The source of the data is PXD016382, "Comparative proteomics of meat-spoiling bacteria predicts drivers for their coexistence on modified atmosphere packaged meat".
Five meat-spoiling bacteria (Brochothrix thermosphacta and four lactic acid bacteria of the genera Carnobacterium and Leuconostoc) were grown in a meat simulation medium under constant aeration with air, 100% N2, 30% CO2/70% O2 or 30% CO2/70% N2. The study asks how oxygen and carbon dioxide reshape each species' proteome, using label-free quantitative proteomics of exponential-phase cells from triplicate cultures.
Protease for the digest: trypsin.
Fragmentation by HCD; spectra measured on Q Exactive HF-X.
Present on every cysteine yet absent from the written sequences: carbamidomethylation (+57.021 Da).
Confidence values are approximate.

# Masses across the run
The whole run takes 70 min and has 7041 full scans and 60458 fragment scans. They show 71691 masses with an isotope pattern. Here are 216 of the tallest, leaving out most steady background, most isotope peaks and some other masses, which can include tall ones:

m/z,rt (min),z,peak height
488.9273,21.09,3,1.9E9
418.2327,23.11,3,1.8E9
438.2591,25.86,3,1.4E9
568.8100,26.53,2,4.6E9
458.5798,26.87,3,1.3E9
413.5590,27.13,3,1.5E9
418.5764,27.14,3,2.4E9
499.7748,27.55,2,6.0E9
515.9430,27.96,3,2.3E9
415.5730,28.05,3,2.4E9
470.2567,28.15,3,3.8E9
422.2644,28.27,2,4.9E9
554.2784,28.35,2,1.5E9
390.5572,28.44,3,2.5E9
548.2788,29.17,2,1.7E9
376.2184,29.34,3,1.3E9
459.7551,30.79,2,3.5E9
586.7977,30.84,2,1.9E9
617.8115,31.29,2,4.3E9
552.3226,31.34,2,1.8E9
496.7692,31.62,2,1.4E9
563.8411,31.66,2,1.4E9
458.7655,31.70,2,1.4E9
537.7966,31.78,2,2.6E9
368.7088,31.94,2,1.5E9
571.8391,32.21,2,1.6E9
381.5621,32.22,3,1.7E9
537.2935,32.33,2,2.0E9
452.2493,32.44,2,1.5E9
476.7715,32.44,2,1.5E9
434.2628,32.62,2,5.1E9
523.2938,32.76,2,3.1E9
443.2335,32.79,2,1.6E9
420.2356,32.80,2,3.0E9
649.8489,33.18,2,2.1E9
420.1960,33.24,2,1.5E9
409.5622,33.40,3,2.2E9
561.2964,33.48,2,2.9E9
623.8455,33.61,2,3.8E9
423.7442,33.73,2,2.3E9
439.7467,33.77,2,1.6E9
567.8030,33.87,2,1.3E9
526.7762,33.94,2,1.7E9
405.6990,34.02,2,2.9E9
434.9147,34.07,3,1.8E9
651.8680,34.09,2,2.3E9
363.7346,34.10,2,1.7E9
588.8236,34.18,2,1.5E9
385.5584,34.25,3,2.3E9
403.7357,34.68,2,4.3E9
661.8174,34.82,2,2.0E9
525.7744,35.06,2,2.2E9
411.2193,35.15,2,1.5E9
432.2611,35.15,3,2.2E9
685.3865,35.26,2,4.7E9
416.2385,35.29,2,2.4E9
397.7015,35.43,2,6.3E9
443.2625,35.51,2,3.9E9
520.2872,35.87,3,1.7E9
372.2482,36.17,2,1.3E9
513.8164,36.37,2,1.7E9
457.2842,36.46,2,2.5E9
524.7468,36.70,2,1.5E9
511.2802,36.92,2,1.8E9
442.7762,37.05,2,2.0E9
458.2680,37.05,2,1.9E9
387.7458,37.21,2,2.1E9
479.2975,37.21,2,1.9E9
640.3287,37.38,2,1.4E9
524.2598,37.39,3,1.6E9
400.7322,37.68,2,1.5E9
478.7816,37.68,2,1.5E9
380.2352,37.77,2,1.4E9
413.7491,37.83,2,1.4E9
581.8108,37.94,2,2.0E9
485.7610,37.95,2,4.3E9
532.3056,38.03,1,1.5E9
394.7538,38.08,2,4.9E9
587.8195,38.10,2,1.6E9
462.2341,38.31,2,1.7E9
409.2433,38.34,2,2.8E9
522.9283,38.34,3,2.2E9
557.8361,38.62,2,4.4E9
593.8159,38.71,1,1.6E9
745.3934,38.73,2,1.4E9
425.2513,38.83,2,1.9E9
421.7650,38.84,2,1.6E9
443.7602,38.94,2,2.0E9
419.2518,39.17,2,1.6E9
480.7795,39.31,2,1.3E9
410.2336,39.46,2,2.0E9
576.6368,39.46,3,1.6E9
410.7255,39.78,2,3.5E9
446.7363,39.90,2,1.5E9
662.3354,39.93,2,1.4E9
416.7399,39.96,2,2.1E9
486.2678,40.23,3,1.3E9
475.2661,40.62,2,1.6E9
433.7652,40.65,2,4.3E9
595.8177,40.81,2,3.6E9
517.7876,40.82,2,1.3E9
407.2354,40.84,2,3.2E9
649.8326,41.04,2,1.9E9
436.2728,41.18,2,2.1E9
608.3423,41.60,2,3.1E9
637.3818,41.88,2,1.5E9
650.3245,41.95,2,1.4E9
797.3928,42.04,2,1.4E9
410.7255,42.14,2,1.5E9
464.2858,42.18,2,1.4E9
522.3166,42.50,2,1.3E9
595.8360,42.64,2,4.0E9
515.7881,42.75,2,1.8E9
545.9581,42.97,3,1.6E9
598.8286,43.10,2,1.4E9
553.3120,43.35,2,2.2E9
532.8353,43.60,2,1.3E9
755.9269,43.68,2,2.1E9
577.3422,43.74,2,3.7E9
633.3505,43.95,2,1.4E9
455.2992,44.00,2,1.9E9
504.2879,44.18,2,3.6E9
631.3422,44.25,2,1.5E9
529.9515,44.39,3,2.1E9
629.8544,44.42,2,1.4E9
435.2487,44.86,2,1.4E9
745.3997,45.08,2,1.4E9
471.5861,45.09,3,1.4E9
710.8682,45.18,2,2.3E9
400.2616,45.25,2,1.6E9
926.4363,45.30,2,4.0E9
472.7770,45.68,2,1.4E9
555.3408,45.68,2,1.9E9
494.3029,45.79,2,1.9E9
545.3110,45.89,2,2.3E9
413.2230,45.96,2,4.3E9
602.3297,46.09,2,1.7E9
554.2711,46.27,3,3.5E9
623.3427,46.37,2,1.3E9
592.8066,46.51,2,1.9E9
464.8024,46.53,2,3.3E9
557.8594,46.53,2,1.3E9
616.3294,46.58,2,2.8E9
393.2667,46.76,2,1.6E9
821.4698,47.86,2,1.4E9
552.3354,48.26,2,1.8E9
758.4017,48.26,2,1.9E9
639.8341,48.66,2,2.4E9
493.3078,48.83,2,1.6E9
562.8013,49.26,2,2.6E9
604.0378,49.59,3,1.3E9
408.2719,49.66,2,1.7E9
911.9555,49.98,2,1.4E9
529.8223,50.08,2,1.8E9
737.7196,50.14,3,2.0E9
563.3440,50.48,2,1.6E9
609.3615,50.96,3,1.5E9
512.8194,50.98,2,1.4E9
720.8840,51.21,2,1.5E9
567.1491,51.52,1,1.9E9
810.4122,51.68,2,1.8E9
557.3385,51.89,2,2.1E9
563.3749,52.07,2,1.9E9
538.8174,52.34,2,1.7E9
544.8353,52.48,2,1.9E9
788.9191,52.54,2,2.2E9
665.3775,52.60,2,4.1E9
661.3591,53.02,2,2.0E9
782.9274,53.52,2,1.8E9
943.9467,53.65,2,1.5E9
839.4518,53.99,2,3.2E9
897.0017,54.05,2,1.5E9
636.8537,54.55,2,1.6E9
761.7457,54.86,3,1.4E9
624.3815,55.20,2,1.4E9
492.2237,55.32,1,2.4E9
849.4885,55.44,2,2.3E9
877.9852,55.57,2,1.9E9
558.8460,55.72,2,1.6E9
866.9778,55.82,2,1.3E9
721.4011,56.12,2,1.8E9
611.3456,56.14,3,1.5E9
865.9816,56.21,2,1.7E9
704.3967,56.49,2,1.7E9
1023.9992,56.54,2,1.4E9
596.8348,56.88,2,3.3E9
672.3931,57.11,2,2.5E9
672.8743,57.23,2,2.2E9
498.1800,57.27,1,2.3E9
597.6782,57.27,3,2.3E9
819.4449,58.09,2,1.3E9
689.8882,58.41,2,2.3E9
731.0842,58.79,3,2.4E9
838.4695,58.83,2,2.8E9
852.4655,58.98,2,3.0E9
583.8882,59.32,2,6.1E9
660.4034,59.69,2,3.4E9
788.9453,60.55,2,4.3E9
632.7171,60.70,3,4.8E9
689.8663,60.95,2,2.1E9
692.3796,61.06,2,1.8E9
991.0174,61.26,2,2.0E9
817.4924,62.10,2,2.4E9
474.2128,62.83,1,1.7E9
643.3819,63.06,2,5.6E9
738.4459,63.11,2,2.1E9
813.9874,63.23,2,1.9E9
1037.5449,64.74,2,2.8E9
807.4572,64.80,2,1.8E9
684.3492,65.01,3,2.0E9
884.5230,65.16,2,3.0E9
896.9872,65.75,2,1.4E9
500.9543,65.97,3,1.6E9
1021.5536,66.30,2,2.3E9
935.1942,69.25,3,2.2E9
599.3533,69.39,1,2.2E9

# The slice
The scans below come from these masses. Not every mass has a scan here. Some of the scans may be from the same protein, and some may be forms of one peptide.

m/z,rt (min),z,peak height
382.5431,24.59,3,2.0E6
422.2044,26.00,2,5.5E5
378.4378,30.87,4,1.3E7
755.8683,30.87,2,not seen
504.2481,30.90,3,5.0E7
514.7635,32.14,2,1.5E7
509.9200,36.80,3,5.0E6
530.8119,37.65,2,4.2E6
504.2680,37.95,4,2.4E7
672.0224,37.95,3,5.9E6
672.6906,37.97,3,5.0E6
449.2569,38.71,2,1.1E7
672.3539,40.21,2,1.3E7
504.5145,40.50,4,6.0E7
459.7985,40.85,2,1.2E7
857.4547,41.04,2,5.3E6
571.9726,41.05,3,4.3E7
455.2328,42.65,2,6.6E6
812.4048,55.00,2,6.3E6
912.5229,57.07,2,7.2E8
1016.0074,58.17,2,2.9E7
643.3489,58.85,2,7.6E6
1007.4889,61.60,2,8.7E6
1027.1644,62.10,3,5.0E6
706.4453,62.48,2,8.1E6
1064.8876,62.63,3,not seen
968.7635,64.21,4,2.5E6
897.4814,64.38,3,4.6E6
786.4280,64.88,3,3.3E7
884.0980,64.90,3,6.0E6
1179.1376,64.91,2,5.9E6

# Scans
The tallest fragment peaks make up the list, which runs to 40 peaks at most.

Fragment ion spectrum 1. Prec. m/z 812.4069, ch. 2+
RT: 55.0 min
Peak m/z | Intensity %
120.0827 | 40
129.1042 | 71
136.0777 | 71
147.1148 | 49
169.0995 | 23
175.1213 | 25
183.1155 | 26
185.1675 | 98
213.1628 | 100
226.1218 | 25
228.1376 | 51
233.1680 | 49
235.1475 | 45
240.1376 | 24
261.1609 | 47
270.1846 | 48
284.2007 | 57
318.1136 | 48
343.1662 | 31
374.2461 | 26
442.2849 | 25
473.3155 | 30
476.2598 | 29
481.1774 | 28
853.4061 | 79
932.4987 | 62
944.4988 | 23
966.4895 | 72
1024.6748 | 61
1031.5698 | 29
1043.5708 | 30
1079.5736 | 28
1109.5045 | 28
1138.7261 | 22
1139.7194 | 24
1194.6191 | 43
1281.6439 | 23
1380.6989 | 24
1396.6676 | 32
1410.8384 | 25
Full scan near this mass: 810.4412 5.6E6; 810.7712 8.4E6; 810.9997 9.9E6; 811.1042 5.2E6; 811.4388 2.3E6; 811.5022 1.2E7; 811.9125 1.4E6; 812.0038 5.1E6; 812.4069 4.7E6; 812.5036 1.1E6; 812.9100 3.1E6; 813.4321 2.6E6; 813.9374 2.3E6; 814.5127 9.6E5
Ranking:
* LNDSDLLTDDDFIK (confidence 90%)
From: CDP-glycerol--glycerophosphate glycerophosphotransferase (CNY62_01040, A0A1D2LZD3)
Ions assigned: imm(F) = 120.0827, y1-H2O+ = 129.1042, y1+ = 147.1148, b2+ = 228.1376, b3+ = 343.1662, y7+ = 853.4061, y8+ = 966.4895, y9+ = 1079.5736, y11+ = 1281.6439, y12+ = 1396.6676

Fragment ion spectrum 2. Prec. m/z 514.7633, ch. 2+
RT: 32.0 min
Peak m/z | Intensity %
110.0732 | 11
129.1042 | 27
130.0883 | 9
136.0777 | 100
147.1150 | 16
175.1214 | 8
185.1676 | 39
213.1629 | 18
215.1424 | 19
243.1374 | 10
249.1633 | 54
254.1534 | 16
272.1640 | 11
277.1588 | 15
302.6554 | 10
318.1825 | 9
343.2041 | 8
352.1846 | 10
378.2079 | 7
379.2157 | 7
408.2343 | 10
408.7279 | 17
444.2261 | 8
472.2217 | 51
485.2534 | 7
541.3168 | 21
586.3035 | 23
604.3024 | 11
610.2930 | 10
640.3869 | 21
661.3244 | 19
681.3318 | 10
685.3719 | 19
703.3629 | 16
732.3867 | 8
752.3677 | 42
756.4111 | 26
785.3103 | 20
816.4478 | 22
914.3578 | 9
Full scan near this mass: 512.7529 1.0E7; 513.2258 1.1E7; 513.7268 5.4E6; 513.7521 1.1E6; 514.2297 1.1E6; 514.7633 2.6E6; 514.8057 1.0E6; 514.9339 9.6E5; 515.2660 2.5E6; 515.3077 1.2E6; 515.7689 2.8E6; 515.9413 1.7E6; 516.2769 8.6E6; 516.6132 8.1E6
Ranking:
* YLAAYEGNK (confidence 99%)
From: 8-oxo-dGTP diphosphatase (BTBSAS_10069, A0A1D2LEI1)
Ions assigned: y1-H2O+ = 129.1042, y1-NH3+ = 130.0883, imm(Y) = 136.0777, y1+ = 147.1150, a2+ = 249.1633, b2+ = 277.1588, y3+ = 318.1825, y5+ = 610.2930, y6+ = 681.3318, y7+ = 752.3677

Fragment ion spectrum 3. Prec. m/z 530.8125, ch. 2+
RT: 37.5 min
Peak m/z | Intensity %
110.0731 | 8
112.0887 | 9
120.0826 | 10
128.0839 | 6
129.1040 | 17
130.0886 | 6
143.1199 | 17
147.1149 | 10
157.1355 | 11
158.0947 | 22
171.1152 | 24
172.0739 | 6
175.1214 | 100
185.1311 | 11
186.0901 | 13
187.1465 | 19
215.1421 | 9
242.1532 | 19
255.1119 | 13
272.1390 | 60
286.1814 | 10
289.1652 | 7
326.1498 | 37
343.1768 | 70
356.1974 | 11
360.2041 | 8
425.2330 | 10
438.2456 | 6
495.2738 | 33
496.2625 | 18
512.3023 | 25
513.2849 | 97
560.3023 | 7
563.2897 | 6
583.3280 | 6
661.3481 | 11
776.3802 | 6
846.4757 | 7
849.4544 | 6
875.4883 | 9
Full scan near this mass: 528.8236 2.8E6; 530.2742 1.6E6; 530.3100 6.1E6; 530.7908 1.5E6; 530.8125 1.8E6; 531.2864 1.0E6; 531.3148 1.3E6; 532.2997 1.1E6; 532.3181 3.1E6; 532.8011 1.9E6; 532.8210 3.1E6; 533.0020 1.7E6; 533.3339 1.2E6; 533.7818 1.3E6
Ranking:
* LATLTHFTR isolated at M+1 (confidence 98%)
From: Monooxygenase (S-alkyl substrates) (cmoO, A0A2X0SA79)
Ions assigned: imm(H) = 110.0731, imm(R-NH3) = 112.0887, imm(F) = 120.0826, a2+ = 157.1355, y1-NH3+ = 158.0947, y1+ = 175.1214, b2+ = 185.1311, y4-NH3++ = 272.1390, b3+ = 286.1814, y7++ = 438.2456, y4+ = 560.3023, y5+ = 661.3481, y7+ = 875.4883

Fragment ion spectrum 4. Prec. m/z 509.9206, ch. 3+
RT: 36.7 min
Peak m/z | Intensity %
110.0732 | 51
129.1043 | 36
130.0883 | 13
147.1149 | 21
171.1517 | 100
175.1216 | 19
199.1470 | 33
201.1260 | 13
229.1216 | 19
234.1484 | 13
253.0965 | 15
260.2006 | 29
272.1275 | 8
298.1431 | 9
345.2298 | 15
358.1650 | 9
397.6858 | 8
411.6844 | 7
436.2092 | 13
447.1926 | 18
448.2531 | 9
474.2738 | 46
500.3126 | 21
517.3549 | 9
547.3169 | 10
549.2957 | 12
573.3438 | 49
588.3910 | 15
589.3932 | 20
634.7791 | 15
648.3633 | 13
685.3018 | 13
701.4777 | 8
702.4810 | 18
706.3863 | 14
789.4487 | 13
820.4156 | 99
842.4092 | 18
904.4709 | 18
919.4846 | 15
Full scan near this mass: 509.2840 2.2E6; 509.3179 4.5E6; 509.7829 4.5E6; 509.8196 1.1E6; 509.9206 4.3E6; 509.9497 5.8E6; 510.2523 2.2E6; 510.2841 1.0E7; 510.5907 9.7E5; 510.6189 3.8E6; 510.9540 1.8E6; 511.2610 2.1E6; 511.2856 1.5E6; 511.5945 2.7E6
Ranking:
* HDFVEGHPYADLK (confidence 90%)
From: Monooxygenase (S-alkyl substrates) (cmoO, A0A2X0SA79)
Ions assigned: imm(H) = 110.0732, y1-H2O+ = 129.1043, y1-NH3+ = 130.0883, y1+ = 147.1149, b2+ = 253.0965, y2+ = 260.2006, b7++ = 411.6844, internal PYAD = 447.1926, b11++ = 634.7791, b6+ = 685.3018, y6+ = 706.3863
Probably co-isolated: VVGDVLSDSK (2+, m/z 509.78): b2+ = 199.1470, y2+ = 234.1484, y4+ = 436.2092, y5+ = 549.2957, y6+ = 648.3633, y8+ = 820.4156, y9+ = 919.4846

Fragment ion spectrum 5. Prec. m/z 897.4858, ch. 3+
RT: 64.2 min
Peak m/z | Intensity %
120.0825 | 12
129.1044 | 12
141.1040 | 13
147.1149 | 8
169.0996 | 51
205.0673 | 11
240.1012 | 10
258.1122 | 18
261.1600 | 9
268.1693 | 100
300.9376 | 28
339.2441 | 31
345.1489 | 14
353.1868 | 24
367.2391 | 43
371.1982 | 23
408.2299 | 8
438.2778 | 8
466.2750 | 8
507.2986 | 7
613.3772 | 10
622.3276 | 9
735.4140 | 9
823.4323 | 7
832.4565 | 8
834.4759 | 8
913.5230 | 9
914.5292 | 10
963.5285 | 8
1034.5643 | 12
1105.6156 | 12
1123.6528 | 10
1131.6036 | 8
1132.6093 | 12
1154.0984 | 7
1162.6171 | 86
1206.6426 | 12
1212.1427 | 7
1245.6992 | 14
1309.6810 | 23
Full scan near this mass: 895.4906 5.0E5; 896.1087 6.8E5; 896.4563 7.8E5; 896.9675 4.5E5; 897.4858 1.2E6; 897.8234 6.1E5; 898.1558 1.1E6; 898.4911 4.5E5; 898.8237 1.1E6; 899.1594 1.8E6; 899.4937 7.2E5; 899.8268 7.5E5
Ranking:
* PAVVPYLMEKENLTAAEVIDVFNK (confidence 99%)
From: Acetate kinase (ackA, A0A1D2LLN0)
Ions assigned: imm(F) = 120.0825, y1-H2O+ = 129.1044, a2+ = 141.1040, y1+ = 147.1149, b2+ = 169.0996, y2+ = 261.1600, b3+ = 268.1693, a4+ = 339.2441, b4+ = 367.2391, internal AAEV = 371.1982, y3+ = 408.2299, y4+ = 507.2986, y5+ = 622.3276, y6+ = 735.4140, y7+ = 834.4759, y8+ = 963.5285, y9+ = 1034.5643, y20-NH3++ = 1154.0984, y20++ = 1162.6171, y11+ = 1206.6426, y21++ = 1212.1427

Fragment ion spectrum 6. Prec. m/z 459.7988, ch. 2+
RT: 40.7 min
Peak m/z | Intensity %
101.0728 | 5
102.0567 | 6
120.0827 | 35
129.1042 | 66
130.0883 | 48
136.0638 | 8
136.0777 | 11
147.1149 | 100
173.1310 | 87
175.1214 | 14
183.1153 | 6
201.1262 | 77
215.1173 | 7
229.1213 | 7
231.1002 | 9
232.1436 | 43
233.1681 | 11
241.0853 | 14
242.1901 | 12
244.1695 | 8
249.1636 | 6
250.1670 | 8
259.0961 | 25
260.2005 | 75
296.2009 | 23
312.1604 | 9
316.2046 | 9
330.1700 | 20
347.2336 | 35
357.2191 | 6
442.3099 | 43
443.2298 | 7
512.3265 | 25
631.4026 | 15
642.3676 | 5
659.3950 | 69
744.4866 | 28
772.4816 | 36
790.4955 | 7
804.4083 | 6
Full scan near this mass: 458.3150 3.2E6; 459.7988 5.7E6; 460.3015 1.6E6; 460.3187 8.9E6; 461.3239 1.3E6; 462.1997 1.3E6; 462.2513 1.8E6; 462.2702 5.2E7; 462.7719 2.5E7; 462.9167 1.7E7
Ranking:
* LREIFLK (confidence 85%)
* none of these (confidence 15%)
From: N-acetyltransferase (CNY62_09515, A0A291KI78)
Ions assigned: imm(E) = 102.0567, imm(F) = 120.0827, y1-H2O+ = 129.1042, y1-NH3+ = 130.0883, y1+ = 147.1149, y2-H2O+ = 242.1901, y2+ = 260.2005, b4+ = 512.3265, a5+ = 631.4026, b5-NH3+ = 642.3676, b5+ = 659.3950, a6+ = 744.4866, b6+ = 772.4816

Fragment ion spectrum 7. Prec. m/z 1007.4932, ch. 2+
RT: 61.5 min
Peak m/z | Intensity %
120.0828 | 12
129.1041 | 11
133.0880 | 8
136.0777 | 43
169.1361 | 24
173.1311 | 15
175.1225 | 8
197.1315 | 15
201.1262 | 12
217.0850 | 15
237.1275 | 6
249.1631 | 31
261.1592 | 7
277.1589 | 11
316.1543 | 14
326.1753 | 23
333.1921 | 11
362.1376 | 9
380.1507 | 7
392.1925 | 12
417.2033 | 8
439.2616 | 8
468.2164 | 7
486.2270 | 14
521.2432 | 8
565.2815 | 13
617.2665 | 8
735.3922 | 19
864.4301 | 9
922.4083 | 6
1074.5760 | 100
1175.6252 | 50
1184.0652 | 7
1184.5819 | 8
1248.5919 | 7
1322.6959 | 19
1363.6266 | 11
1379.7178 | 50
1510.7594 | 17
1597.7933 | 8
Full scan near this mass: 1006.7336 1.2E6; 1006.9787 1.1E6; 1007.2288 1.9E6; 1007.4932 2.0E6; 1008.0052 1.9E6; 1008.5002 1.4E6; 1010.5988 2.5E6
Ranking:
* SLDTSMGFTPLEGLTMGTR (confidence 90%)
From: Acetate kinase (ackA, A0A1D2LLN0)
Ions assigned: imm(F) = 120.0828, a2+ = 173.1311, y1+ = 175.1225, b2+ = 201.1262, internal DT = 217.0850, b3+ = 316.1543, y3+ = 333.1921, b4+ = 417.2033, b5-H2O+ = 486.2270, y5+ = 565.2815, b6-H2O+ = 617.2665, y7+ = 735.3922, y8+ = 864.4301, b9-H2O+ = 922.4083, y10+ = 1074.5760, y11+ = 1175.6252, y12+ = 1322.6959, y13+ = 1379.7178, y14+ = 1510.7594, y15+ = 1597.7933

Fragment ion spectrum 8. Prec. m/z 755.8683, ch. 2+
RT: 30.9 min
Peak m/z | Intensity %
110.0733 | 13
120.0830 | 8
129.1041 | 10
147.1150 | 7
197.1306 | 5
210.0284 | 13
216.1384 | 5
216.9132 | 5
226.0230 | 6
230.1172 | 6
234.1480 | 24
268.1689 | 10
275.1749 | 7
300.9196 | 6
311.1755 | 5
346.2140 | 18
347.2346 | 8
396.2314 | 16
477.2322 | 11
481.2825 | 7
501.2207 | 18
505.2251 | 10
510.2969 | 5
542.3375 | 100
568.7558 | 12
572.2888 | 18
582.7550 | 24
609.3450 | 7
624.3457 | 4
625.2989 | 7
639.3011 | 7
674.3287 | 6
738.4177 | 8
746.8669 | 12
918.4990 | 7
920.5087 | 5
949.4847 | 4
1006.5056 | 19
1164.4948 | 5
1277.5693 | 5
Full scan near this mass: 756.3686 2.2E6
Ranking:
* YGFHGTSHNYISK (confidence 99%)
From: Acetate kinase (ackA, A0A1D2LLN0)
Ions assigned: imm(H) = 110.0733, imm(F) = 120.0830, y1-H2O+ = 129.1041, y1+ = 147.1150, y2-H2O+ = 216.1384, y2+ = 234.1480, y3+ = 347.2346, a4+ = 477.2322, b9++ = 501.2207, b4+ = 505.2251, y4+ = 510.2969, y10++ = 572.2888, b10++ = 582.7550, y5+ = 624.3457, b11++ = 639.3011, y12++ = 674.3287, precursor-H2O++ = 746.8669, y8+ = 949.4847, y9+ = 1006.5056, b10+ = 1164.4948, b11+ = 1277.5693

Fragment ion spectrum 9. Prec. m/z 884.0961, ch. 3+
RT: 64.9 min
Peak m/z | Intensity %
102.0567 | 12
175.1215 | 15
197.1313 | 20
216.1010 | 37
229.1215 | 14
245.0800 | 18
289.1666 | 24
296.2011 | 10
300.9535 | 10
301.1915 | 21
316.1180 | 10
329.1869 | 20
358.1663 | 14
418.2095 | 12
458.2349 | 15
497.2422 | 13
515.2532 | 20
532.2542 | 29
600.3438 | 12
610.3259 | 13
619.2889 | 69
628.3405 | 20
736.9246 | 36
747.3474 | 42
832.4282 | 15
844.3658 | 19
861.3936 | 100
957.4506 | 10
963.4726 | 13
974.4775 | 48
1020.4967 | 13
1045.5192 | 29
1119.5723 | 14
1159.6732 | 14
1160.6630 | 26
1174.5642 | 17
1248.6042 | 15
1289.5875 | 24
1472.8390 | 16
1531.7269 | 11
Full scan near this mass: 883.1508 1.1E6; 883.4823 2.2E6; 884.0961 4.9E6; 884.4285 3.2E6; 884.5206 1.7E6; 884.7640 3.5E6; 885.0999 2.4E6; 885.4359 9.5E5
Ranking:
* SGAIEGLGFMGVELDEALNQSNENR (confidence 99%)
From: Acetate kinase (ackA, A0A1D2LLN0)
Ions assigned: imm(E) = 102.0567, y1+ = 175.1215, b3+ = 216.1010, internal VE = 229.1215, internal DE = 245.0800, y2+ = 289.1666, a4+ = 301.1915, internal DEA = 316.1180, b4+ = 329.1869, internal ELD = 358.1663, y3+ = 418.2095, b5+ = 458.2349, b6-H2O+ = 497.2422, b6+ = 515.2532, y4+ = 532.2542, a7+ = 600.3438, b7-H2O+ = 610.3259, y5+ = 619.2889, b7+ = 628.3405, y6+ = 747.3474, b9+ = 832.4282, y7-NH3+ = 844.3658, y7+ = 861.3936, y8-NH3+ = 957.4506, b10+ = 963.4726, y8+ = 974.4775, b11+ = 1020.4967, y9+ = 1045.5192, b12+ = 1119.5723, y10+ = 1174.5642, b13+ = 1248.6042, y11+ = 1289.5875, y13+ = 1531.7269

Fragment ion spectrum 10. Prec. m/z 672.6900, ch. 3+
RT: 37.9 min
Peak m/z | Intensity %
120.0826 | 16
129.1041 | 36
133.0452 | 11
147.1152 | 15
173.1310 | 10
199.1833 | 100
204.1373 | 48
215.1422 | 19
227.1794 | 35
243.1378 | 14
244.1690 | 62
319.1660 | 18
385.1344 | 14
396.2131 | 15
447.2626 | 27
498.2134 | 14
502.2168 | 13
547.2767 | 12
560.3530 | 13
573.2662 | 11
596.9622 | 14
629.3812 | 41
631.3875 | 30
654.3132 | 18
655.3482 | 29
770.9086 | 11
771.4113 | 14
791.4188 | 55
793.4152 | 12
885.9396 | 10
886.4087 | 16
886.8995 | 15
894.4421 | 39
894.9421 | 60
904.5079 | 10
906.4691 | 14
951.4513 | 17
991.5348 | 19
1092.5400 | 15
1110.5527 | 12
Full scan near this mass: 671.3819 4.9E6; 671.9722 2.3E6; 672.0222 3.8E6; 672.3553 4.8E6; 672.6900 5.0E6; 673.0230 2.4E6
Ranking:
* IISCHIGNGASICAIKDGK isolated at M+2 (confidence 99%)
From: Acetate kinase (ackA, A0A1D2LLN0)
Ions assigned: y1-H2O+ = 129.1041, imm(C(cam)) = 133.0452, y1+ = 147.1152, a2+ = 199.1833, y2+ = 204.1373, b2+ = 227.1794, y3+ = 319.1660, internal SCH = 385.1344, y7++ = 396.2131, y4+ = 447.2626, y5+ = 560.3530, y6+ = 631.3875, y15++ = 770.9086, y15++ isotope = 771.4113, y7+ = 791.4188, y17++ = 894.4421, y17++ isotope = 894.9421, y8+ = 904.5079, y9+ = 991.5348, b11-H2O+ = 1092.5400, b11+ = 1110.5527

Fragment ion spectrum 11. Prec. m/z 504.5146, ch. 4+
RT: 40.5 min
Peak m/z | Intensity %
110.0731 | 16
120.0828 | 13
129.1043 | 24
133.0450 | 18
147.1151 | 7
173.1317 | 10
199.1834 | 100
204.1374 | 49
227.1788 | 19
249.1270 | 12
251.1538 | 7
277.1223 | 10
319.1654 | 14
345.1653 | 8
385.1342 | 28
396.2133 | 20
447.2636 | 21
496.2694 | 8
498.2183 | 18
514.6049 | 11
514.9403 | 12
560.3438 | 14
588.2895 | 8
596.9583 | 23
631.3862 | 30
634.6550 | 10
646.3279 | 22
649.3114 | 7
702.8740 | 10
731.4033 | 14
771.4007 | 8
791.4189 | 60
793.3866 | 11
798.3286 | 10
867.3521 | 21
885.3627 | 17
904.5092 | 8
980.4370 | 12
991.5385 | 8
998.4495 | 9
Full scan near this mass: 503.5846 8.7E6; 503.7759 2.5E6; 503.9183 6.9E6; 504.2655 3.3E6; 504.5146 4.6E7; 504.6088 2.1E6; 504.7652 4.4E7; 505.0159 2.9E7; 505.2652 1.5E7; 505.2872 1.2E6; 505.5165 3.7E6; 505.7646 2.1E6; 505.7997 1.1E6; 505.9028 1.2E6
Ranking:
* IISCHIGN(+0.98)GASICAIKDGK (confidence 95%)
From: Acetate kinase (ackA, A0A1D2LLN0)
Ions assigned: imm(H) = 110.0731, y1-H2O+ = 129.1043, imm(C(cam)) = 133.0450, y1+ = 147.1151, a2+ = 199.1834, y2+ = 204.1374, b2+ = 227.1788, internal HI = 251.1538, y3+ = 319.1654, internal ICA = 345.1653, internal SCH = 385.1342, y7++ = 396.2133, y4+ = 447.2636, y9++ = 496.2694, internal ISCH = 498.2183, y15+++ = 514.6049, y15+++ isotope = 514.9403, y5+ = 560.3438, y17+++ = 596.9583, y6+ = 631.3862, y18+++ = 634.6550, y13++ = 646.3279, y14++ = 702.8740, y15++ = 771.4007, y7+ = 791.4189, y8+ = 904.5092, y9+ = 991.5385

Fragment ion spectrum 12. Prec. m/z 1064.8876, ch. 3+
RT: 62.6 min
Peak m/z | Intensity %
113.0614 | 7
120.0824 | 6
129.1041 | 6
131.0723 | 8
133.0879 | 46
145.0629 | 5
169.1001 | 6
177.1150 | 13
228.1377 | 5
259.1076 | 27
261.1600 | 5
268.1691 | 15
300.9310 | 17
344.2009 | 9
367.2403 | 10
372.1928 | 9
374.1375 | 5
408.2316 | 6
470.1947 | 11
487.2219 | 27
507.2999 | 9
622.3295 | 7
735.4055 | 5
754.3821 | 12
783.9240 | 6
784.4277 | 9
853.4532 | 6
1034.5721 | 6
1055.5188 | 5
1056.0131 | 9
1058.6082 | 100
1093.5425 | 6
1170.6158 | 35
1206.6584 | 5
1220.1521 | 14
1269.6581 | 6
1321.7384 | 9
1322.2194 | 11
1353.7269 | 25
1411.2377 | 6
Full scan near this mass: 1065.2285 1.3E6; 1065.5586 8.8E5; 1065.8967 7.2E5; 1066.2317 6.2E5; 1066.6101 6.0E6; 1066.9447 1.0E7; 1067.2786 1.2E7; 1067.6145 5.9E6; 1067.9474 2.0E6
Relative to scan 5, the neutral mass is about 502.21 Da heavier. Shared peaks include scan 5's y2+, y3+, y4+, y5+, y6+, y9+ and y11+.
Ranking:
* SGNLDPAVVPYLM(+15.99)EKENLTAAEVIDVFNK (confidence 99%)
From: Acetate kinase (ackA, A0A1D2LLN0)
Ions assigned: imm(F) = 120.0824, y1-H2O+ = 129.1041, b2+ = 145.0629, internal PA = 169.1001, internal NL = 228.1377, b3+ = 259.1076, y2+ = 261.1600, internal PAV = 268.1691, a4+ = 344.2009, internal PAVV = 367.2403, b4+ = 372.1928, y3+ = 408.2316, b5-NH3+ = 470.1947, b5+ = 487.2219, y4+ = 507.2999, y5+ = 622.3295, y6+ = 735.4055, b8+ = 754.3821, b9+ = 853.4532, y9+ = 1034.5721, y20++ = 1170.6158, y11+ = 1206.6584, y21++ = 1220.1521, y24++ = 1353.7269, y25++ = 1411.2377

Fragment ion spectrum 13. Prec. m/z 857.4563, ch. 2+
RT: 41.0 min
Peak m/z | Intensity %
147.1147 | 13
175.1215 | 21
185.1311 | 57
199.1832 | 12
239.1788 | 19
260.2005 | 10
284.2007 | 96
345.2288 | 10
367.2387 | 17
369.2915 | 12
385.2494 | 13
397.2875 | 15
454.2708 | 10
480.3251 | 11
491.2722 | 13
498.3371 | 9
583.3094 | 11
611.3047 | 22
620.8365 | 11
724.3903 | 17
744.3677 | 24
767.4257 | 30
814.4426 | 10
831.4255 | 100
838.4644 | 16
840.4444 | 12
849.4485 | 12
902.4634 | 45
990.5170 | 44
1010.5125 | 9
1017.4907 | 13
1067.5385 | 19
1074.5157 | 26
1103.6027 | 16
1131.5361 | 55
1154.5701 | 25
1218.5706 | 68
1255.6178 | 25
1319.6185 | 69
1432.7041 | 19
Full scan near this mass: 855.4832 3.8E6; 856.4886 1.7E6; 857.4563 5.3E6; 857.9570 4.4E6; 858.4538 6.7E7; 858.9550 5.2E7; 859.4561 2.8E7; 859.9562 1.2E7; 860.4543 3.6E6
Ranking:
* IISCHIGNGASICAIK (confidence 90%)
From: Acetate kinase (ackA, A0A1D2LLN0)
Ions assigned: y1+ = 147.1147, a2+ = 199.1832, y2+ = 260.2005, y4+ = 491.2722, a5+ = 583.3094, b5+ = 611.3047, y12++ = 620.8365, b6+ = 724.3903, y14++ = 744.3677, y10+ = 990.5170, y11+ = 1103.6027
Probably co-isolated: IAVLTSGGDAPGM(+15.99)NAAVR (2+, m/z 858.45): y1+ = 175.1215, b2+ = 185.1311, b3+ = 284.2007, y3+ = 345.2288, b4+ = 397.2875, b5+ = 498.3371, b9+ = 814.4426, y8+ = 831.4255, y9+ = 902.4634, y10+ = 1017.4907, y11+ = 1074.5157, y12+ = 1131.5361, y13+ = 1218.5706, y14+ = 1319.6185, y15+ = 1432.7041

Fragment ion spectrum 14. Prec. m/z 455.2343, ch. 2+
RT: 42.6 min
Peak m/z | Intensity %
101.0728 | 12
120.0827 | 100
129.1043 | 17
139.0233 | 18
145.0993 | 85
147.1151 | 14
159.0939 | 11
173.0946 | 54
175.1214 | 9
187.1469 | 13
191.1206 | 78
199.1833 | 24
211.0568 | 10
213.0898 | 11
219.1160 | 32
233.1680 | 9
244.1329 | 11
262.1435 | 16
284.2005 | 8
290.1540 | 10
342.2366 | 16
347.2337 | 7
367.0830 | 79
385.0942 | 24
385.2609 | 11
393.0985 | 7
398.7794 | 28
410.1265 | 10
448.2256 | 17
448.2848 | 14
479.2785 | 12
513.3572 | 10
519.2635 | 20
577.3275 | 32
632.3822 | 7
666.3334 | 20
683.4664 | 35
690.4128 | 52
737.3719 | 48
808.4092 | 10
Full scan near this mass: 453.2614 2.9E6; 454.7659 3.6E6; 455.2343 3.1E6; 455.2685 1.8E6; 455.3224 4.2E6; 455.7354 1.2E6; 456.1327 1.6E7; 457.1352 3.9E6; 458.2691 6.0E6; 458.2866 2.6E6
Ranking:
* TAAFAWDK (confidence 99%)
From: N-acetyltransferase (CNY62_09515, A0A291KI78)
Ions assigned: imm(F) = 120.0827, y1-H2O+ = 129.1043, a2+ = 145.0993, y1+ = 147.1151, imm(W) = 159.0939, b2+ = 173.0946, internal AF-CO = 191.1206, internal AF = 219.1160, b3+ = 244.1329, y2+ = 262.1435, internal AAF = 290.1540, y3+ = 448.2256, y4+ = 519.2635, y5+ = 666.3334, y6+ = 737.3719, y7+ = 808.4092
Probably co-isolated: ILGIKPLR (2+, m/z 455.32): y1+ = 175.1214, b3+ = 284.2005, y3+ = 385.2609, y4+ = 513.3572, y6+ = 683.4664

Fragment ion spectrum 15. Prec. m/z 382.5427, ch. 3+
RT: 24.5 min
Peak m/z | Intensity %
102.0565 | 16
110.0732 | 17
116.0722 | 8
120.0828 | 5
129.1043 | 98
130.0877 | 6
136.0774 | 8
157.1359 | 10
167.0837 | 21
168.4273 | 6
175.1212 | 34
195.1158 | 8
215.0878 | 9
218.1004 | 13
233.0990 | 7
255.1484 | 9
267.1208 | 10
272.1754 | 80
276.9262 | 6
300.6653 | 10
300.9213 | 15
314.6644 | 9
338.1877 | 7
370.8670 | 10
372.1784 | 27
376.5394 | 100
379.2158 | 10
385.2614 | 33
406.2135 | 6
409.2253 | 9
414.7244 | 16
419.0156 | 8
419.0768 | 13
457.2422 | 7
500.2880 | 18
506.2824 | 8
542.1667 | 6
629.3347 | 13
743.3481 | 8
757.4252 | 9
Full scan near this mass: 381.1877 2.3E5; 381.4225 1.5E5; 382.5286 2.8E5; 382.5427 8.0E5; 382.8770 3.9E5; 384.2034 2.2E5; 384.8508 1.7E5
Ranking:
* EMKKEDLPR (confidence 98%)
From: N-acetyltransferase (CNY62_09515, A0A291KI78)
Ions assigned: a1+ = 102.0565, y1+ = 175.1212, a2+ = 233.0990, y2-NH3+ = 255.1484, y2+ = 272.1754, b5-H2O++ = 314.6644, b6-H2O++ = 372.1784, precursor-H2O+++ = 376.5394, y6++ = 379.2158, y3+ = 385.2614, y4+ = 500.2880, y5+ = 629.3347, b6-H2O+ = 743.3481, y6+ = 757.4252

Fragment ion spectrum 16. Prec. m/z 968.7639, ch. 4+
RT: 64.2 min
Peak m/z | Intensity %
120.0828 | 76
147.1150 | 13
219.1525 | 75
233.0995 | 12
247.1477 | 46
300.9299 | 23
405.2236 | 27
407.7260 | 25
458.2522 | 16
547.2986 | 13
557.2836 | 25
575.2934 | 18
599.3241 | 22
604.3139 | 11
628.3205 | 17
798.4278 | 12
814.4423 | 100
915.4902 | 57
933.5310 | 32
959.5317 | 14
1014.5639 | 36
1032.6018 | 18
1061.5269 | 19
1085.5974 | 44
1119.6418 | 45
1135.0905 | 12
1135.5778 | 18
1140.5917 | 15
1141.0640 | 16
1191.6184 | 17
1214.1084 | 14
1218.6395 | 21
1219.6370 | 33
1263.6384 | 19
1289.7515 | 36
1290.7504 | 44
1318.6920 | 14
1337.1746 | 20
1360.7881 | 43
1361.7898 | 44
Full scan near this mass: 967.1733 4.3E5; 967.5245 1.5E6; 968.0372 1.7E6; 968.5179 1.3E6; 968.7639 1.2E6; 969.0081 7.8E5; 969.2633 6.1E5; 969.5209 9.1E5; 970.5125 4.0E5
Ranking:
* FVGTPAAVLQQLHDFHTTYGINDFIAVTPIEDAAAK isolated at M+1 (confidence 60%)
* none of these (confidence 40%)
Ions assigned: imm(F) = 120.0828, y1+ = 147.1150, a2+ = 219.1525, b2+ = 247.1477, b4+ = 405.2236, y8++ = 407.7260, y9++ = 458.2522, y8+ = 814.4423, y9+ = 915.4902, y10+ = 1014.5639, y11+ = 1085.5974, b21-NH3++ = 1140.5917, b34+++ = 1218.6395, b23++ = 1263.6384, b24++ = 1337.1746

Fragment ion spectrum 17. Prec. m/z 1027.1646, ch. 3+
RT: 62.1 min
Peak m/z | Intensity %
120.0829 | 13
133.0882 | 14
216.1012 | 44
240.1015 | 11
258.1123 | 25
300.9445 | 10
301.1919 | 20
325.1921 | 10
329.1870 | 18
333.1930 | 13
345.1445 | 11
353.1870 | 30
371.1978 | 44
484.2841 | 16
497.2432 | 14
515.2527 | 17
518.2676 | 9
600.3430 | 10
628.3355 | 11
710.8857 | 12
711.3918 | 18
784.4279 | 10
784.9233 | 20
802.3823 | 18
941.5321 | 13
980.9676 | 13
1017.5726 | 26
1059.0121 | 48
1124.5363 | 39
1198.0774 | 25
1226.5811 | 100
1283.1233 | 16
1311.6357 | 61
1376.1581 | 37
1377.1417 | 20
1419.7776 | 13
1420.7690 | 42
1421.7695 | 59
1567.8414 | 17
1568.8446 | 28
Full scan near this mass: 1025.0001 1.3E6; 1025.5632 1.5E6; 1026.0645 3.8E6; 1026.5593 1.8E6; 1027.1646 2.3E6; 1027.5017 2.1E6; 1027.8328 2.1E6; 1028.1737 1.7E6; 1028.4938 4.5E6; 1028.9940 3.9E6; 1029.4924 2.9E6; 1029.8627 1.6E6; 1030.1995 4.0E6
Relative to scan 9, this peptide measures about 429.21 Da heavier. Recurring here: that scan's b3+, b4+, b6+ and b7+.
Ranking:
* SGAIEGLGFMGVELDEALNQSNENRDSAR (confidence 90%)
From: Acetate kinase (ackA, A0A1D2LLN0)
Ions assigned: imm(F) = 120.0829, b3+ = 216.1012, a4+ = 301.1919, b4+ = 329.1870, y3+ = 333.1930, internal GAIE = 371.1978, b6-H2O+ = 497.2432, b6+ = 515.2527, a7+ = 600.3430, b7+ = 628.3355, y14++ = 802.3823, y17++ = 980.9676, y19++ = 1059.0121, y20++ = 1124.5363, y21++ = 1198.0774, y22++ = 1226.5811, y23++ = 1283.1233, y24++ = 1311.6357, y25++ = 1376.1581

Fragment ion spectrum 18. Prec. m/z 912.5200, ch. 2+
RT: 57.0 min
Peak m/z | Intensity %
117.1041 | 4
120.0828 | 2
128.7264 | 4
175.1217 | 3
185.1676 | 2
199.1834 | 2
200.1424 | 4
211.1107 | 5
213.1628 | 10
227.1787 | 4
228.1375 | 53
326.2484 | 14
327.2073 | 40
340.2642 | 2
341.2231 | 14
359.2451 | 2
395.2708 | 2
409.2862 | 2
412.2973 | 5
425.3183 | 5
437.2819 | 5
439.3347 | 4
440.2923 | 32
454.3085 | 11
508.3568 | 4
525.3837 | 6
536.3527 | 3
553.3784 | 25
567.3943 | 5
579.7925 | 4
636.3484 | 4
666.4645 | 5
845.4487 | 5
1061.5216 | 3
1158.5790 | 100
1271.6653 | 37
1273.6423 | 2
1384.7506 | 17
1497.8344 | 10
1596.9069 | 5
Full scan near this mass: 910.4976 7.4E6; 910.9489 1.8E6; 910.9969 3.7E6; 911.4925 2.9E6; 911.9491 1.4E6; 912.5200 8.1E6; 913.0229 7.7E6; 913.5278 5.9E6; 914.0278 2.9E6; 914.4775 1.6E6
Ranking:
* VQVLIIPTDEEVEIAR (confidence 99%)
From: Acetate kinase (ackA, A0A1D2LLN0)
Ions assigned: y1+ = 175.1217, internal VL-CO = 185.1676, internal LI-CO = 199.1834, a2+ = 200.1424, b2-NH3+ = 211.1107, internal VL = 213.1628, internal LI = 227.1787, b2+ = 228.1375, internal VLI = 326.2484, b3+ = 327.2073, internal LII = 340.2642, internal QVL = 341.2231, y3+ = 359.2451, a4+ = 412.2973, internal VLII = 439.3347, b4+ = 440.2923, internal QVLI = 454.3085, a5+ = 525.3837, b5-NH3+ = 536.3527, b5+ = 553.3784, y10++ = 579.7925, b6+ = 666.4645, y7+ = 845.4487, y9+ = 1061.5216, y10+ = 1158.5790, y11+ = 1271.6653, y12+ = 1384.7506, y13+ = 1497.8344, y14+ = 1596.9069

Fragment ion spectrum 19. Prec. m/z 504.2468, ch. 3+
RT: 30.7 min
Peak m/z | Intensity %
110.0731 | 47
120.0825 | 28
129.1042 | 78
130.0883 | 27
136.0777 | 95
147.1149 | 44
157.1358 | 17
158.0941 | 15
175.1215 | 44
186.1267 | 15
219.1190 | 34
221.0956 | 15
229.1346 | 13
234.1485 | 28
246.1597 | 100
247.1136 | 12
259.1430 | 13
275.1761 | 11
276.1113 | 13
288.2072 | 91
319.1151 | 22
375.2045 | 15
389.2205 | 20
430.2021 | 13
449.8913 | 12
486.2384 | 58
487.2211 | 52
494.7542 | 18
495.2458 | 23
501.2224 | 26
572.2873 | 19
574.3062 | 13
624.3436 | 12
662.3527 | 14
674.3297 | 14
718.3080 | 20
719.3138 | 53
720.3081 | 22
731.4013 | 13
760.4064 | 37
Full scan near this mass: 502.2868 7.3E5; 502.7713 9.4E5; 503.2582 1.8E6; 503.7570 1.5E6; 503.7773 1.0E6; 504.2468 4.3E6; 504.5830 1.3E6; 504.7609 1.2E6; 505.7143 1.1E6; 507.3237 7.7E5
The same neutral mass as scan 8, in a different charge state and at about the same time. Recurring here: that scan's b9++, y1+, y2+, y5+, y10++ and y12++.
Ranking:
* YGFHGTSHNYISK (confidence 99%)
From: Acetate kinase (ackA, A0A1D2LLN0)
Ions assigned: imm(H) = 110.0731, imm(F) = 120.0825, y1-H2O+ = 129.1042, y1-NH3+ = 130.0883, imm(Y) = 136.0777, y1+ = 147.1149, b2+ = 221.0956, y2+ = 234.1485, y12+++ = 449.8913, b4-H2O+ = 487.2211, y9-H2O++ = 494.7542, y9-NH3++ = 495.2458, b9++ = 501.2224, y10++ = 572.2873, y5+ = 624.3436, y12++ = 674.3297

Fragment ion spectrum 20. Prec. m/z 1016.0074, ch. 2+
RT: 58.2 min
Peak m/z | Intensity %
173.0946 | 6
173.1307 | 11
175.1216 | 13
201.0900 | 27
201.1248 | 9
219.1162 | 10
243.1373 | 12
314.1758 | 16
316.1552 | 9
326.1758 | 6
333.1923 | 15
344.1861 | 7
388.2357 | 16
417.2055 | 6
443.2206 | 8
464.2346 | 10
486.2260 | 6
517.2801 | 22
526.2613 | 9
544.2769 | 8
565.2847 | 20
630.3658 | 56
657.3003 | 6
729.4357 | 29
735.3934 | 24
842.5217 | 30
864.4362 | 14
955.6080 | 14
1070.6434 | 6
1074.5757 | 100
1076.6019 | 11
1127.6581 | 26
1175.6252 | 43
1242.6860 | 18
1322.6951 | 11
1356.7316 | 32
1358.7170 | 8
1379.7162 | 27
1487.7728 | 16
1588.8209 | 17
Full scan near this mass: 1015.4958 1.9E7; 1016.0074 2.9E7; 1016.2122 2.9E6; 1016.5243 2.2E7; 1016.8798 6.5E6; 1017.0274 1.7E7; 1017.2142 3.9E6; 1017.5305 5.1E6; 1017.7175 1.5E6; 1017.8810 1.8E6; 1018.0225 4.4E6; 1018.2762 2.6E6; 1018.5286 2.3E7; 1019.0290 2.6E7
Ranking:
* SLDTSM(+15.99)GFTPLEGLTMGTR isolated at M+1 (confidence 90%)
From: Acetate kinase (ackA, A0A1D2LLN0)
Ions assigned: a2+ = 173.1307, y1+ = 175.1216, b2+ = 201.1248, internal LE = 243.1373, b3+ = 316.1552, y3+ = 333.1923, b4+ = 417.2055, y4+ = 464.2346, b5-H2O+ = 486.2260, y5+ = 565.2847, y7+ = 735.3934, y8+ = 864.4362, y10+ = 1074.5757, y11+ = 1175.6252, y12+ = 1322.6951, y13+ = 1379.7162

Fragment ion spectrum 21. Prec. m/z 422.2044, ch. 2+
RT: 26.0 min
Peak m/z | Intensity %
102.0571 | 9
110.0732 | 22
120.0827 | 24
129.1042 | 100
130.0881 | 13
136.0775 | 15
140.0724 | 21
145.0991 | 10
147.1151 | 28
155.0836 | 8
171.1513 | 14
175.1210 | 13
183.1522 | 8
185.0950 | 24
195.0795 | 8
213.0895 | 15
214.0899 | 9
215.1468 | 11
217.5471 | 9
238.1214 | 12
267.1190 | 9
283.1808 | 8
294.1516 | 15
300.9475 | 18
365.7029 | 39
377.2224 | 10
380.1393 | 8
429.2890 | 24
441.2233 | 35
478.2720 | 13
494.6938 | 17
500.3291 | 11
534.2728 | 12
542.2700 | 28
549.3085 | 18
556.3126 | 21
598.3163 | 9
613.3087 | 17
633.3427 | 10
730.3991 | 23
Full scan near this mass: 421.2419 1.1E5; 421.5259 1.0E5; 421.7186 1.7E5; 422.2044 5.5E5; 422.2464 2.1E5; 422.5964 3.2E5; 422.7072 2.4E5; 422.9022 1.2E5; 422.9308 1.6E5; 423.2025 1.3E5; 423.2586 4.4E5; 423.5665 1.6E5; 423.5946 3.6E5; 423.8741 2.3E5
Ranking:
* ETATFM(+15.99)K (confidence 95%)
From: Acetate kinase (ackA, A0A1D2LLN0)
Ions assigned: a1+ = 102.0571, imm(F) = 120.0827, y1-H2O+ = 129.1042, y1-NH3+ = 130.0881, y1+ = 147.1151, b2-H2O+ = 213.0895, y2+ = 294.1516, y3-CH4SO+ = 377.2224, y3+ = 441.2233, y4-CH4SO+ = 478.2720, y4+ = 542.2700, y5-CH4SO+ = 549.3085, y5+ = 613.3087

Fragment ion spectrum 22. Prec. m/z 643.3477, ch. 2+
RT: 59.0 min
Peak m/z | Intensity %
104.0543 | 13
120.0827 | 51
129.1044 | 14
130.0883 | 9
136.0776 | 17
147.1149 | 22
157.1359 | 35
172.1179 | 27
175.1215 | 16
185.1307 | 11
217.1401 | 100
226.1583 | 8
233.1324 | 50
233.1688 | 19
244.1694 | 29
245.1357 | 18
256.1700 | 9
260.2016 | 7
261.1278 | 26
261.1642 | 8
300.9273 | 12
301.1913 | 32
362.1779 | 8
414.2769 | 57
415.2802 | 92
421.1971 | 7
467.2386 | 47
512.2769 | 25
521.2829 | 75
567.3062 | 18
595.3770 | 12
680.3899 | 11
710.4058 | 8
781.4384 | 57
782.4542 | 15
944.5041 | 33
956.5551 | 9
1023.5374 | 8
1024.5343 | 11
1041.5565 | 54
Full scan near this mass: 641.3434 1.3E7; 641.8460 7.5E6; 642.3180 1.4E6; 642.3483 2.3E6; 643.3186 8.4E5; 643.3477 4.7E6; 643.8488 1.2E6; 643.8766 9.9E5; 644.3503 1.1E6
Ranking:
* MLPYTICFLK (confidence 99%)
From: 8-oxo-dGTP diphosphatase (BTBSAS_10069, A0A1D2LEI1)
Ions assigned: imm(M) = 104.0543, imm(F) = 120.0827, y1-H2O+ = 129.1044, y1-NH3+ = 130.0883, imm(Y) = 136.0776, y1+ = 147.1149, a2+ = 217.1401, internal PY-CO = 233.1324, internal FL-CO = 233.1688, b2+ = 245.1357, y2+ = 260.2016, internal PY = 261.1278, internal FL = 261.1642, internal PYT = 362.1779, internal ICF = 421.1971, y8-H2O++ = 512.2769, y8++ = 521.2829, y4+ = 567.3062, y5+ = 680.3899, y6+ = 781.4384, y7+ = 944.5041, y8-NH3+ = 1024.5343, y8+ = 1041.5565

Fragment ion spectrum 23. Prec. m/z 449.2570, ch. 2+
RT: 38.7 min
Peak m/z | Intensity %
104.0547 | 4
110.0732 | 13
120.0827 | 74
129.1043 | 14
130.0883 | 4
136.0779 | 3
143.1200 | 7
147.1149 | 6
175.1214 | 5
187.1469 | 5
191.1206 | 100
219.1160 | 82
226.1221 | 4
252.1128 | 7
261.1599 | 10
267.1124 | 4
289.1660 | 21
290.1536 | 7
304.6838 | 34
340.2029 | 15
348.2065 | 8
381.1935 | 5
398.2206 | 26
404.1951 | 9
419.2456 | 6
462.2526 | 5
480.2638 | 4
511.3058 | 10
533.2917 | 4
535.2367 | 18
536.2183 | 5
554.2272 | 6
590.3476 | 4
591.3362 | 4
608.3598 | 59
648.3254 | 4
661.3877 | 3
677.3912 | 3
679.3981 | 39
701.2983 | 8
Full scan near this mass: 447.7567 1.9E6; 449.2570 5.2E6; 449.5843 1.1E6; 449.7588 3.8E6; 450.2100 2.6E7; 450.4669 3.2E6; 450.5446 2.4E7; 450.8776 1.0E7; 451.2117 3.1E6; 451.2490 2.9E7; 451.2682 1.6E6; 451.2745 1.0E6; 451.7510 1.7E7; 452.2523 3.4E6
Ranking:
* AFAPLHNK (confidence 99%)
From: Acetate kinase (ackA, A0A1D2LLN0)
Ions assigned: imm(H) = 110.0732, imm(F) = 120.0827, y1-H2O+ = 129.1043, y1-NH3+ = 130.0883, y1+ = 147.1149, a2+ = 191.1206, b2+ = 219.1160, internal HN = 252.1128, y2+ = 261.1599, b3+ = 290.1536, y5++ = 304.6838, y6++ = 340.2029, internal PLH = 348.2065, y3-NH3+ = 381.1935, y3+ = 398.2206, internal APLH = 419.2456, internal PLHN = 462.2526, y4+ = 511.3058, y5-NH3+ = 591.3362, y5+ = 608.3598, y6+ = 679.3981

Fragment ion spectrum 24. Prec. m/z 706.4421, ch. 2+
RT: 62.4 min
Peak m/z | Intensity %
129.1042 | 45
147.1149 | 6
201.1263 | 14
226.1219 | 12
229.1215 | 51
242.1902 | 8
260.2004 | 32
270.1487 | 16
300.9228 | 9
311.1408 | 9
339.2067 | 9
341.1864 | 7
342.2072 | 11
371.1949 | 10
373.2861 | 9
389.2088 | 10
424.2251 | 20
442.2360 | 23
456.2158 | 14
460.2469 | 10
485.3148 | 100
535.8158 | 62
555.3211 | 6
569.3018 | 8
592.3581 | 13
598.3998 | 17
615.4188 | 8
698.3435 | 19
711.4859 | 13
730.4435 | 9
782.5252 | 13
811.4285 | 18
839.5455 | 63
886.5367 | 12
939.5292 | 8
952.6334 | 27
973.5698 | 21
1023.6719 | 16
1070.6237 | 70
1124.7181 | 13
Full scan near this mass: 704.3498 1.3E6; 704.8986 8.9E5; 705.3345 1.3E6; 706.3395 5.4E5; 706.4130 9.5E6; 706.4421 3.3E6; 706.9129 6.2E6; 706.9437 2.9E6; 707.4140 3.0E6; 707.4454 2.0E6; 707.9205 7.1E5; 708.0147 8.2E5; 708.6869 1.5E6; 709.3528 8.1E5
Ranking:
* SSITALGALLPQLK (confidence 99%)
From: Monooxygenase (S-alkyl substrates) (cmoO, A0A2X0SA79)
Ions assigned: y1-H2O+ = 129.1042, y1+ = 147.1149, internal SI = 201.1263, internal PQ = 226.1219, y2-H2O+ = 242.1902, y2+ = 260.2004, b3-H2O+ = 270.1487, internal LPQ = 339.2067, b4-H2O+ = 371.1949, b4+ = 389.2088, b5-H2O+ = 442.2360, b5+ = 460.2469, y4+ = 485.3148, b6-H2O+ = 555.3211, y5+ = 598.3998, y6+ = 711.4859, y7+ = 782.5252, y8+ = 839.5455, y9+ = 952.6334, y10+ = 1023.6719, y11+ = 1124.7181
Probably co-isolated: LDLPSGVDIEIKL (2+, m/z 706.42): b2+ = 229.1215, b3+ = 342.2072, y3+ = 373.2861, y5+ = 615.4188, y6+ = 730.4435, y8+ = 886.5367, y9+ = 973.5698, y10+ = 1070.6237

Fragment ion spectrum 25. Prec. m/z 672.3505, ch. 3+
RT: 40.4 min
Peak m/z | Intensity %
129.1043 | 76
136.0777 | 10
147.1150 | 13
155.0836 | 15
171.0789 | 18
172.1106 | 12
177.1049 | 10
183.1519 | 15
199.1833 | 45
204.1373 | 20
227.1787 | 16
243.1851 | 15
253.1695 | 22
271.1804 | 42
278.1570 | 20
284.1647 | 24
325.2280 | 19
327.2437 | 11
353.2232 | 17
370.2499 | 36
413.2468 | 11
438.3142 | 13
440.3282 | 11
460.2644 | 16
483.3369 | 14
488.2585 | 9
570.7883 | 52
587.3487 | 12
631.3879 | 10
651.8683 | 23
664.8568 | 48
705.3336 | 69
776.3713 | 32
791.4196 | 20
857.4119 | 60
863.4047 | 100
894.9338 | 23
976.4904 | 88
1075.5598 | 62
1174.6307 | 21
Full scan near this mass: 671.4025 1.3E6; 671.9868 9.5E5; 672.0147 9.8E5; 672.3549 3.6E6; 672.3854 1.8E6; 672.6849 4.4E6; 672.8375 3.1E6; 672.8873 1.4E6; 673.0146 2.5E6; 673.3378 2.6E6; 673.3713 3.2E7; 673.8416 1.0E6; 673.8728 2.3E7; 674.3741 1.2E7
Same neutral mass as scan 11, at another charge and at about the same time. Shared peaks include that scan's b2+, y1+, y2+, y6+ and y7+.
Ranking:
* IISCHIGN(+0.98)GASICAIKDGK (confidence 75%)
* none of these (confidence 25%)
From: Acetate kinase (ackA, A0A1D2LLN0), if the peptide is right
Ions assigned: y1-H2O+ = 129.1043, y1+ = 147.1150, a2+ = 199.1833, y2+ = 204.1373, b2+ = 227.1787, y6+ = 631.3879, y7+ = 791.4196, y17++ = 894.9338

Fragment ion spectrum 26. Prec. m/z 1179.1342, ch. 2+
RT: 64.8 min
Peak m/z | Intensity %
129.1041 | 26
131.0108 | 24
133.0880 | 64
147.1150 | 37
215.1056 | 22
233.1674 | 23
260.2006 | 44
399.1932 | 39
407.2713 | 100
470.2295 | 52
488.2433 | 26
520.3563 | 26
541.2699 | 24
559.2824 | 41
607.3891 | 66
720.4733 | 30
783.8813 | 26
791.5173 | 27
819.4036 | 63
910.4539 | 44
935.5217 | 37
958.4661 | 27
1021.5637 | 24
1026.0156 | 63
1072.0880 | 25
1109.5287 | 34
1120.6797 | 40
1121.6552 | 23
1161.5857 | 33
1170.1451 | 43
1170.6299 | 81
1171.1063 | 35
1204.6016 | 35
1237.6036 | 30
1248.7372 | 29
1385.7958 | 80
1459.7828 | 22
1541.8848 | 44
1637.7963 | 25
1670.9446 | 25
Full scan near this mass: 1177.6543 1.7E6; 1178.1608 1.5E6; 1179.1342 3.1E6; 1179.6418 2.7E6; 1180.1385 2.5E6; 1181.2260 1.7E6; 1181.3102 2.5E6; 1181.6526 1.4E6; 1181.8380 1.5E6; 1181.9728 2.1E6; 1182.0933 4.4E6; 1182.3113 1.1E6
Ranking:
* DVTTAAQEGVHQSELALSIFIK (confidence 99%)
From: Acetate kinase (ackA, A0A1D2LLN0)
Ions assigned: y1-H2O+ = 129.1041, y1+ = 147.1150, b2+ = 215.1056, y2+ = 260.2006, b4-H2O+ = 399.1932, y3+ = 407.2713, b5-H2O+ = 470.2295, b5+ = 488.2433, y4+ = 520.3563, b6-H2O+ = 541.2699, b6+ = 559.2824, y5+ = 607.3891, y6+ = 720.4733, b15++ = 783.8813, y7+ = 791.5173, b16++ = 819.4036, b18-H2O++ = 910.4539, y17++ = 935.5217, y19++ = 1021.5637, y20++ = 1072.0880, b11+ = 1109.5287, y10+ = 1120.6797, precursor-NH3++ = 1170.6299, b12+ = 1237.6036, y11+ = 1248.7372, y12+ = 1385.7958, y14+ = 1541.8848, b16+ = 1637.7963, y15+ = 1670.9446

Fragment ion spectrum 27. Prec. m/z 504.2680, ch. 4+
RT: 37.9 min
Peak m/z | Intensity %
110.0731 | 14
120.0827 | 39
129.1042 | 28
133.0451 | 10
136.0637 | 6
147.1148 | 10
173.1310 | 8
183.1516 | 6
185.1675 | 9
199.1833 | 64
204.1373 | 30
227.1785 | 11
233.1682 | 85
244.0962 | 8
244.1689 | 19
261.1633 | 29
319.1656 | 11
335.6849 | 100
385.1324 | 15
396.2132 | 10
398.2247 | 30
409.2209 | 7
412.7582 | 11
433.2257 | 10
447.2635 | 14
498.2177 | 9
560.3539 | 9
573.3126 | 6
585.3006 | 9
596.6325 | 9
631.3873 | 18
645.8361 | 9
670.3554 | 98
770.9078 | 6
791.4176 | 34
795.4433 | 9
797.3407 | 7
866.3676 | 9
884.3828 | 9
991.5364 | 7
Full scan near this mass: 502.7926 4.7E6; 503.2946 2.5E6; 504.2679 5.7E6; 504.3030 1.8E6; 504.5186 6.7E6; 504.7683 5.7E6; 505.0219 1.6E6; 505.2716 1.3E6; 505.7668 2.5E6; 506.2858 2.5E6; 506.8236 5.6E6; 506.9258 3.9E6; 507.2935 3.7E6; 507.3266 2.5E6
Against scan 11, this peptide measures about 0.99 Da lighter. Shared peaks include that scan's y2+, y3+, y4+, y5+, y6+, y7+, y7++ and y9+. Moved by the same mass, divided by the ion's charge: that scan's y13++ to 645.8361, y15++ to 770.9078, y17+++ to 596.6325.
Ranking:
* IISCHIGNGASICAIKDGK (confidence 99%)
From: Acetate kinase (ackA, A0A1D2LLN0)
Ions assigned: imm(H) = 110.0731, y1-H2O+ = 129.1042, imm(C(cam)) = 133.0451, y1+ = 147.1148, a2+ = 199.1833, y2+ = 204.1373, b2+ = 227.1785, y3+ = 319.1656, internal SCH = 385.1324, y7++ = 396.2132, y4+ = 447.2635, internal ISCH = 498.2177, y5+ = 560.3539, y17+++ = 596.6325, y6+ = 631.3873, y13++ = 645.8361, y15++ = 770.9078, y7+ = 791.4176, y9+ = 991.5364

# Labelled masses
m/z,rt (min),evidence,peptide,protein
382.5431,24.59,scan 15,EMKKEDLPR,N-acetyltransferase (A0A291KI78)
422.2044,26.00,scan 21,ETATFM(+15.99)K,ackA
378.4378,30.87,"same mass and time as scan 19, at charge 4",YGFHGTSHNYISK,ackA
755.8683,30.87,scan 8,YGFHGTSHNYISK,ackA
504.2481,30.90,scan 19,YGFHGTSHNYISK,ackA
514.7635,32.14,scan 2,YLAAYEGNK,8-oxo-dGTP diphosphatase (A0A1D2LEI1)
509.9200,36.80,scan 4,HDFVEGHPYADLK,cmoO
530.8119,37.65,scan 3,LATLTHFTR isolated at M+1,cmoO
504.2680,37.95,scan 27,IISCHIGNGASICAIKDGK,ackA
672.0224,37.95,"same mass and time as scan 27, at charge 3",IISCHIGNGASICAIKDGK,ackA
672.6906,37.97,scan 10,IISCHIGNGASICAIKDGK isolated at M+2,ackA
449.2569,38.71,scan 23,AFAPLHNK,ackA
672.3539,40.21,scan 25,IISCHIGN(+0.98)GASICAIKDGK (uncertain),"ackA, if the peptide is right"
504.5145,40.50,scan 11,IISCHIGN(+0.98)GASICAIKDGK,ackA
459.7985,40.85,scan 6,LREIFLK,N-acetyltransferase (A0A291KI78)
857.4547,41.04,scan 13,IISCHIGNGASICAIK,ackA
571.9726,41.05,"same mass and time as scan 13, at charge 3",IISCHIGNGASICAIK,ackA
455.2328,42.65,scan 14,TAAFAWDK,N-acetyltransferase (A0A291KI78)
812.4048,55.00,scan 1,LNDSDLLTDDDFIK,CDP-glycerol--glycerophosphate glycerophosphotransferase (A0A1D2LZD3)
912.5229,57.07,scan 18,VQVLIIPTDEEVEIAR,ackA
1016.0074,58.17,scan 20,SLDTSM(+15.99)GFTPLEGLTMGTR isolated at M+1,ackA
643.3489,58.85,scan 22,MLPYTICFLK,8-oxo-dGTP diphosphatase (A0A1D2LEI1)
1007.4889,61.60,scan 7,SLDTSMGFTPLEGLTMGTR,ackA
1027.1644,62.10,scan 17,SGAIEGLGFMGVELDEALNQSNENRDSAR,ackA
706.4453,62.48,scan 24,SSITALGALLPQLK,cmoO
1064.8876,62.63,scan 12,SGNLDPAVVPYLM(+15.99)EKENLTAAEVIDVFNK,ackA
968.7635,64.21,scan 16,FVGTPAAVLQQLHDFHTTYGINDFIAVTPIEDAAAK isolated at M+1 (uncertain),-
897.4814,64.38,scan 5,PAVVPYLMEKENLTAAEVIDVFNK,ackA
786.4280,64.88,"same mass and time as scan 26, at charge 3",DVTTAAQEGVHQSELALSIFIK,ackA
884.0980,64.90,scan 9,SGAIEGLGFMGVELDEALNQSNENR,ackA
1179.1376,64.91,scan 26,DVTTAAQEGVHQSELALSIFIK,ackA

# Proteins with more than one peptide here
- Scans 2 and 22: 2 peptides of 8-oxo-dGTP diphosphatase (BTBSAS_10069, A0A1D2LEI1). These scans cover residues 1-10 and 138-146 of its 154 residues.
- Scans 3, 4 and 24: 3 peptides of Monooxygenase (S-alkyl substrates) (cmoO, A0A2X0SA79). These scans cover residues 137-158 and 321-334 of its 340 residues.
- Scans 5, 7, 8, 9, 10, 11, 12, 13, 17, 18, 19, 20, 21, 23, 26 and 27: 12 peptides of Acetate kinase (ackA, A0A1D2LLN0). These scans cover residues 117-124, 176-195, 203-269, 285-306, 340-368 and 377-392 of its 401 residues. Scan 25 may belong here too.
- Scans 6, 14 and 15: 3 peptides of N-acetyltransferase (CNY62_09515, A0A291KI78). These scans cover residues 6-21 and 24-31 of its 141 residues.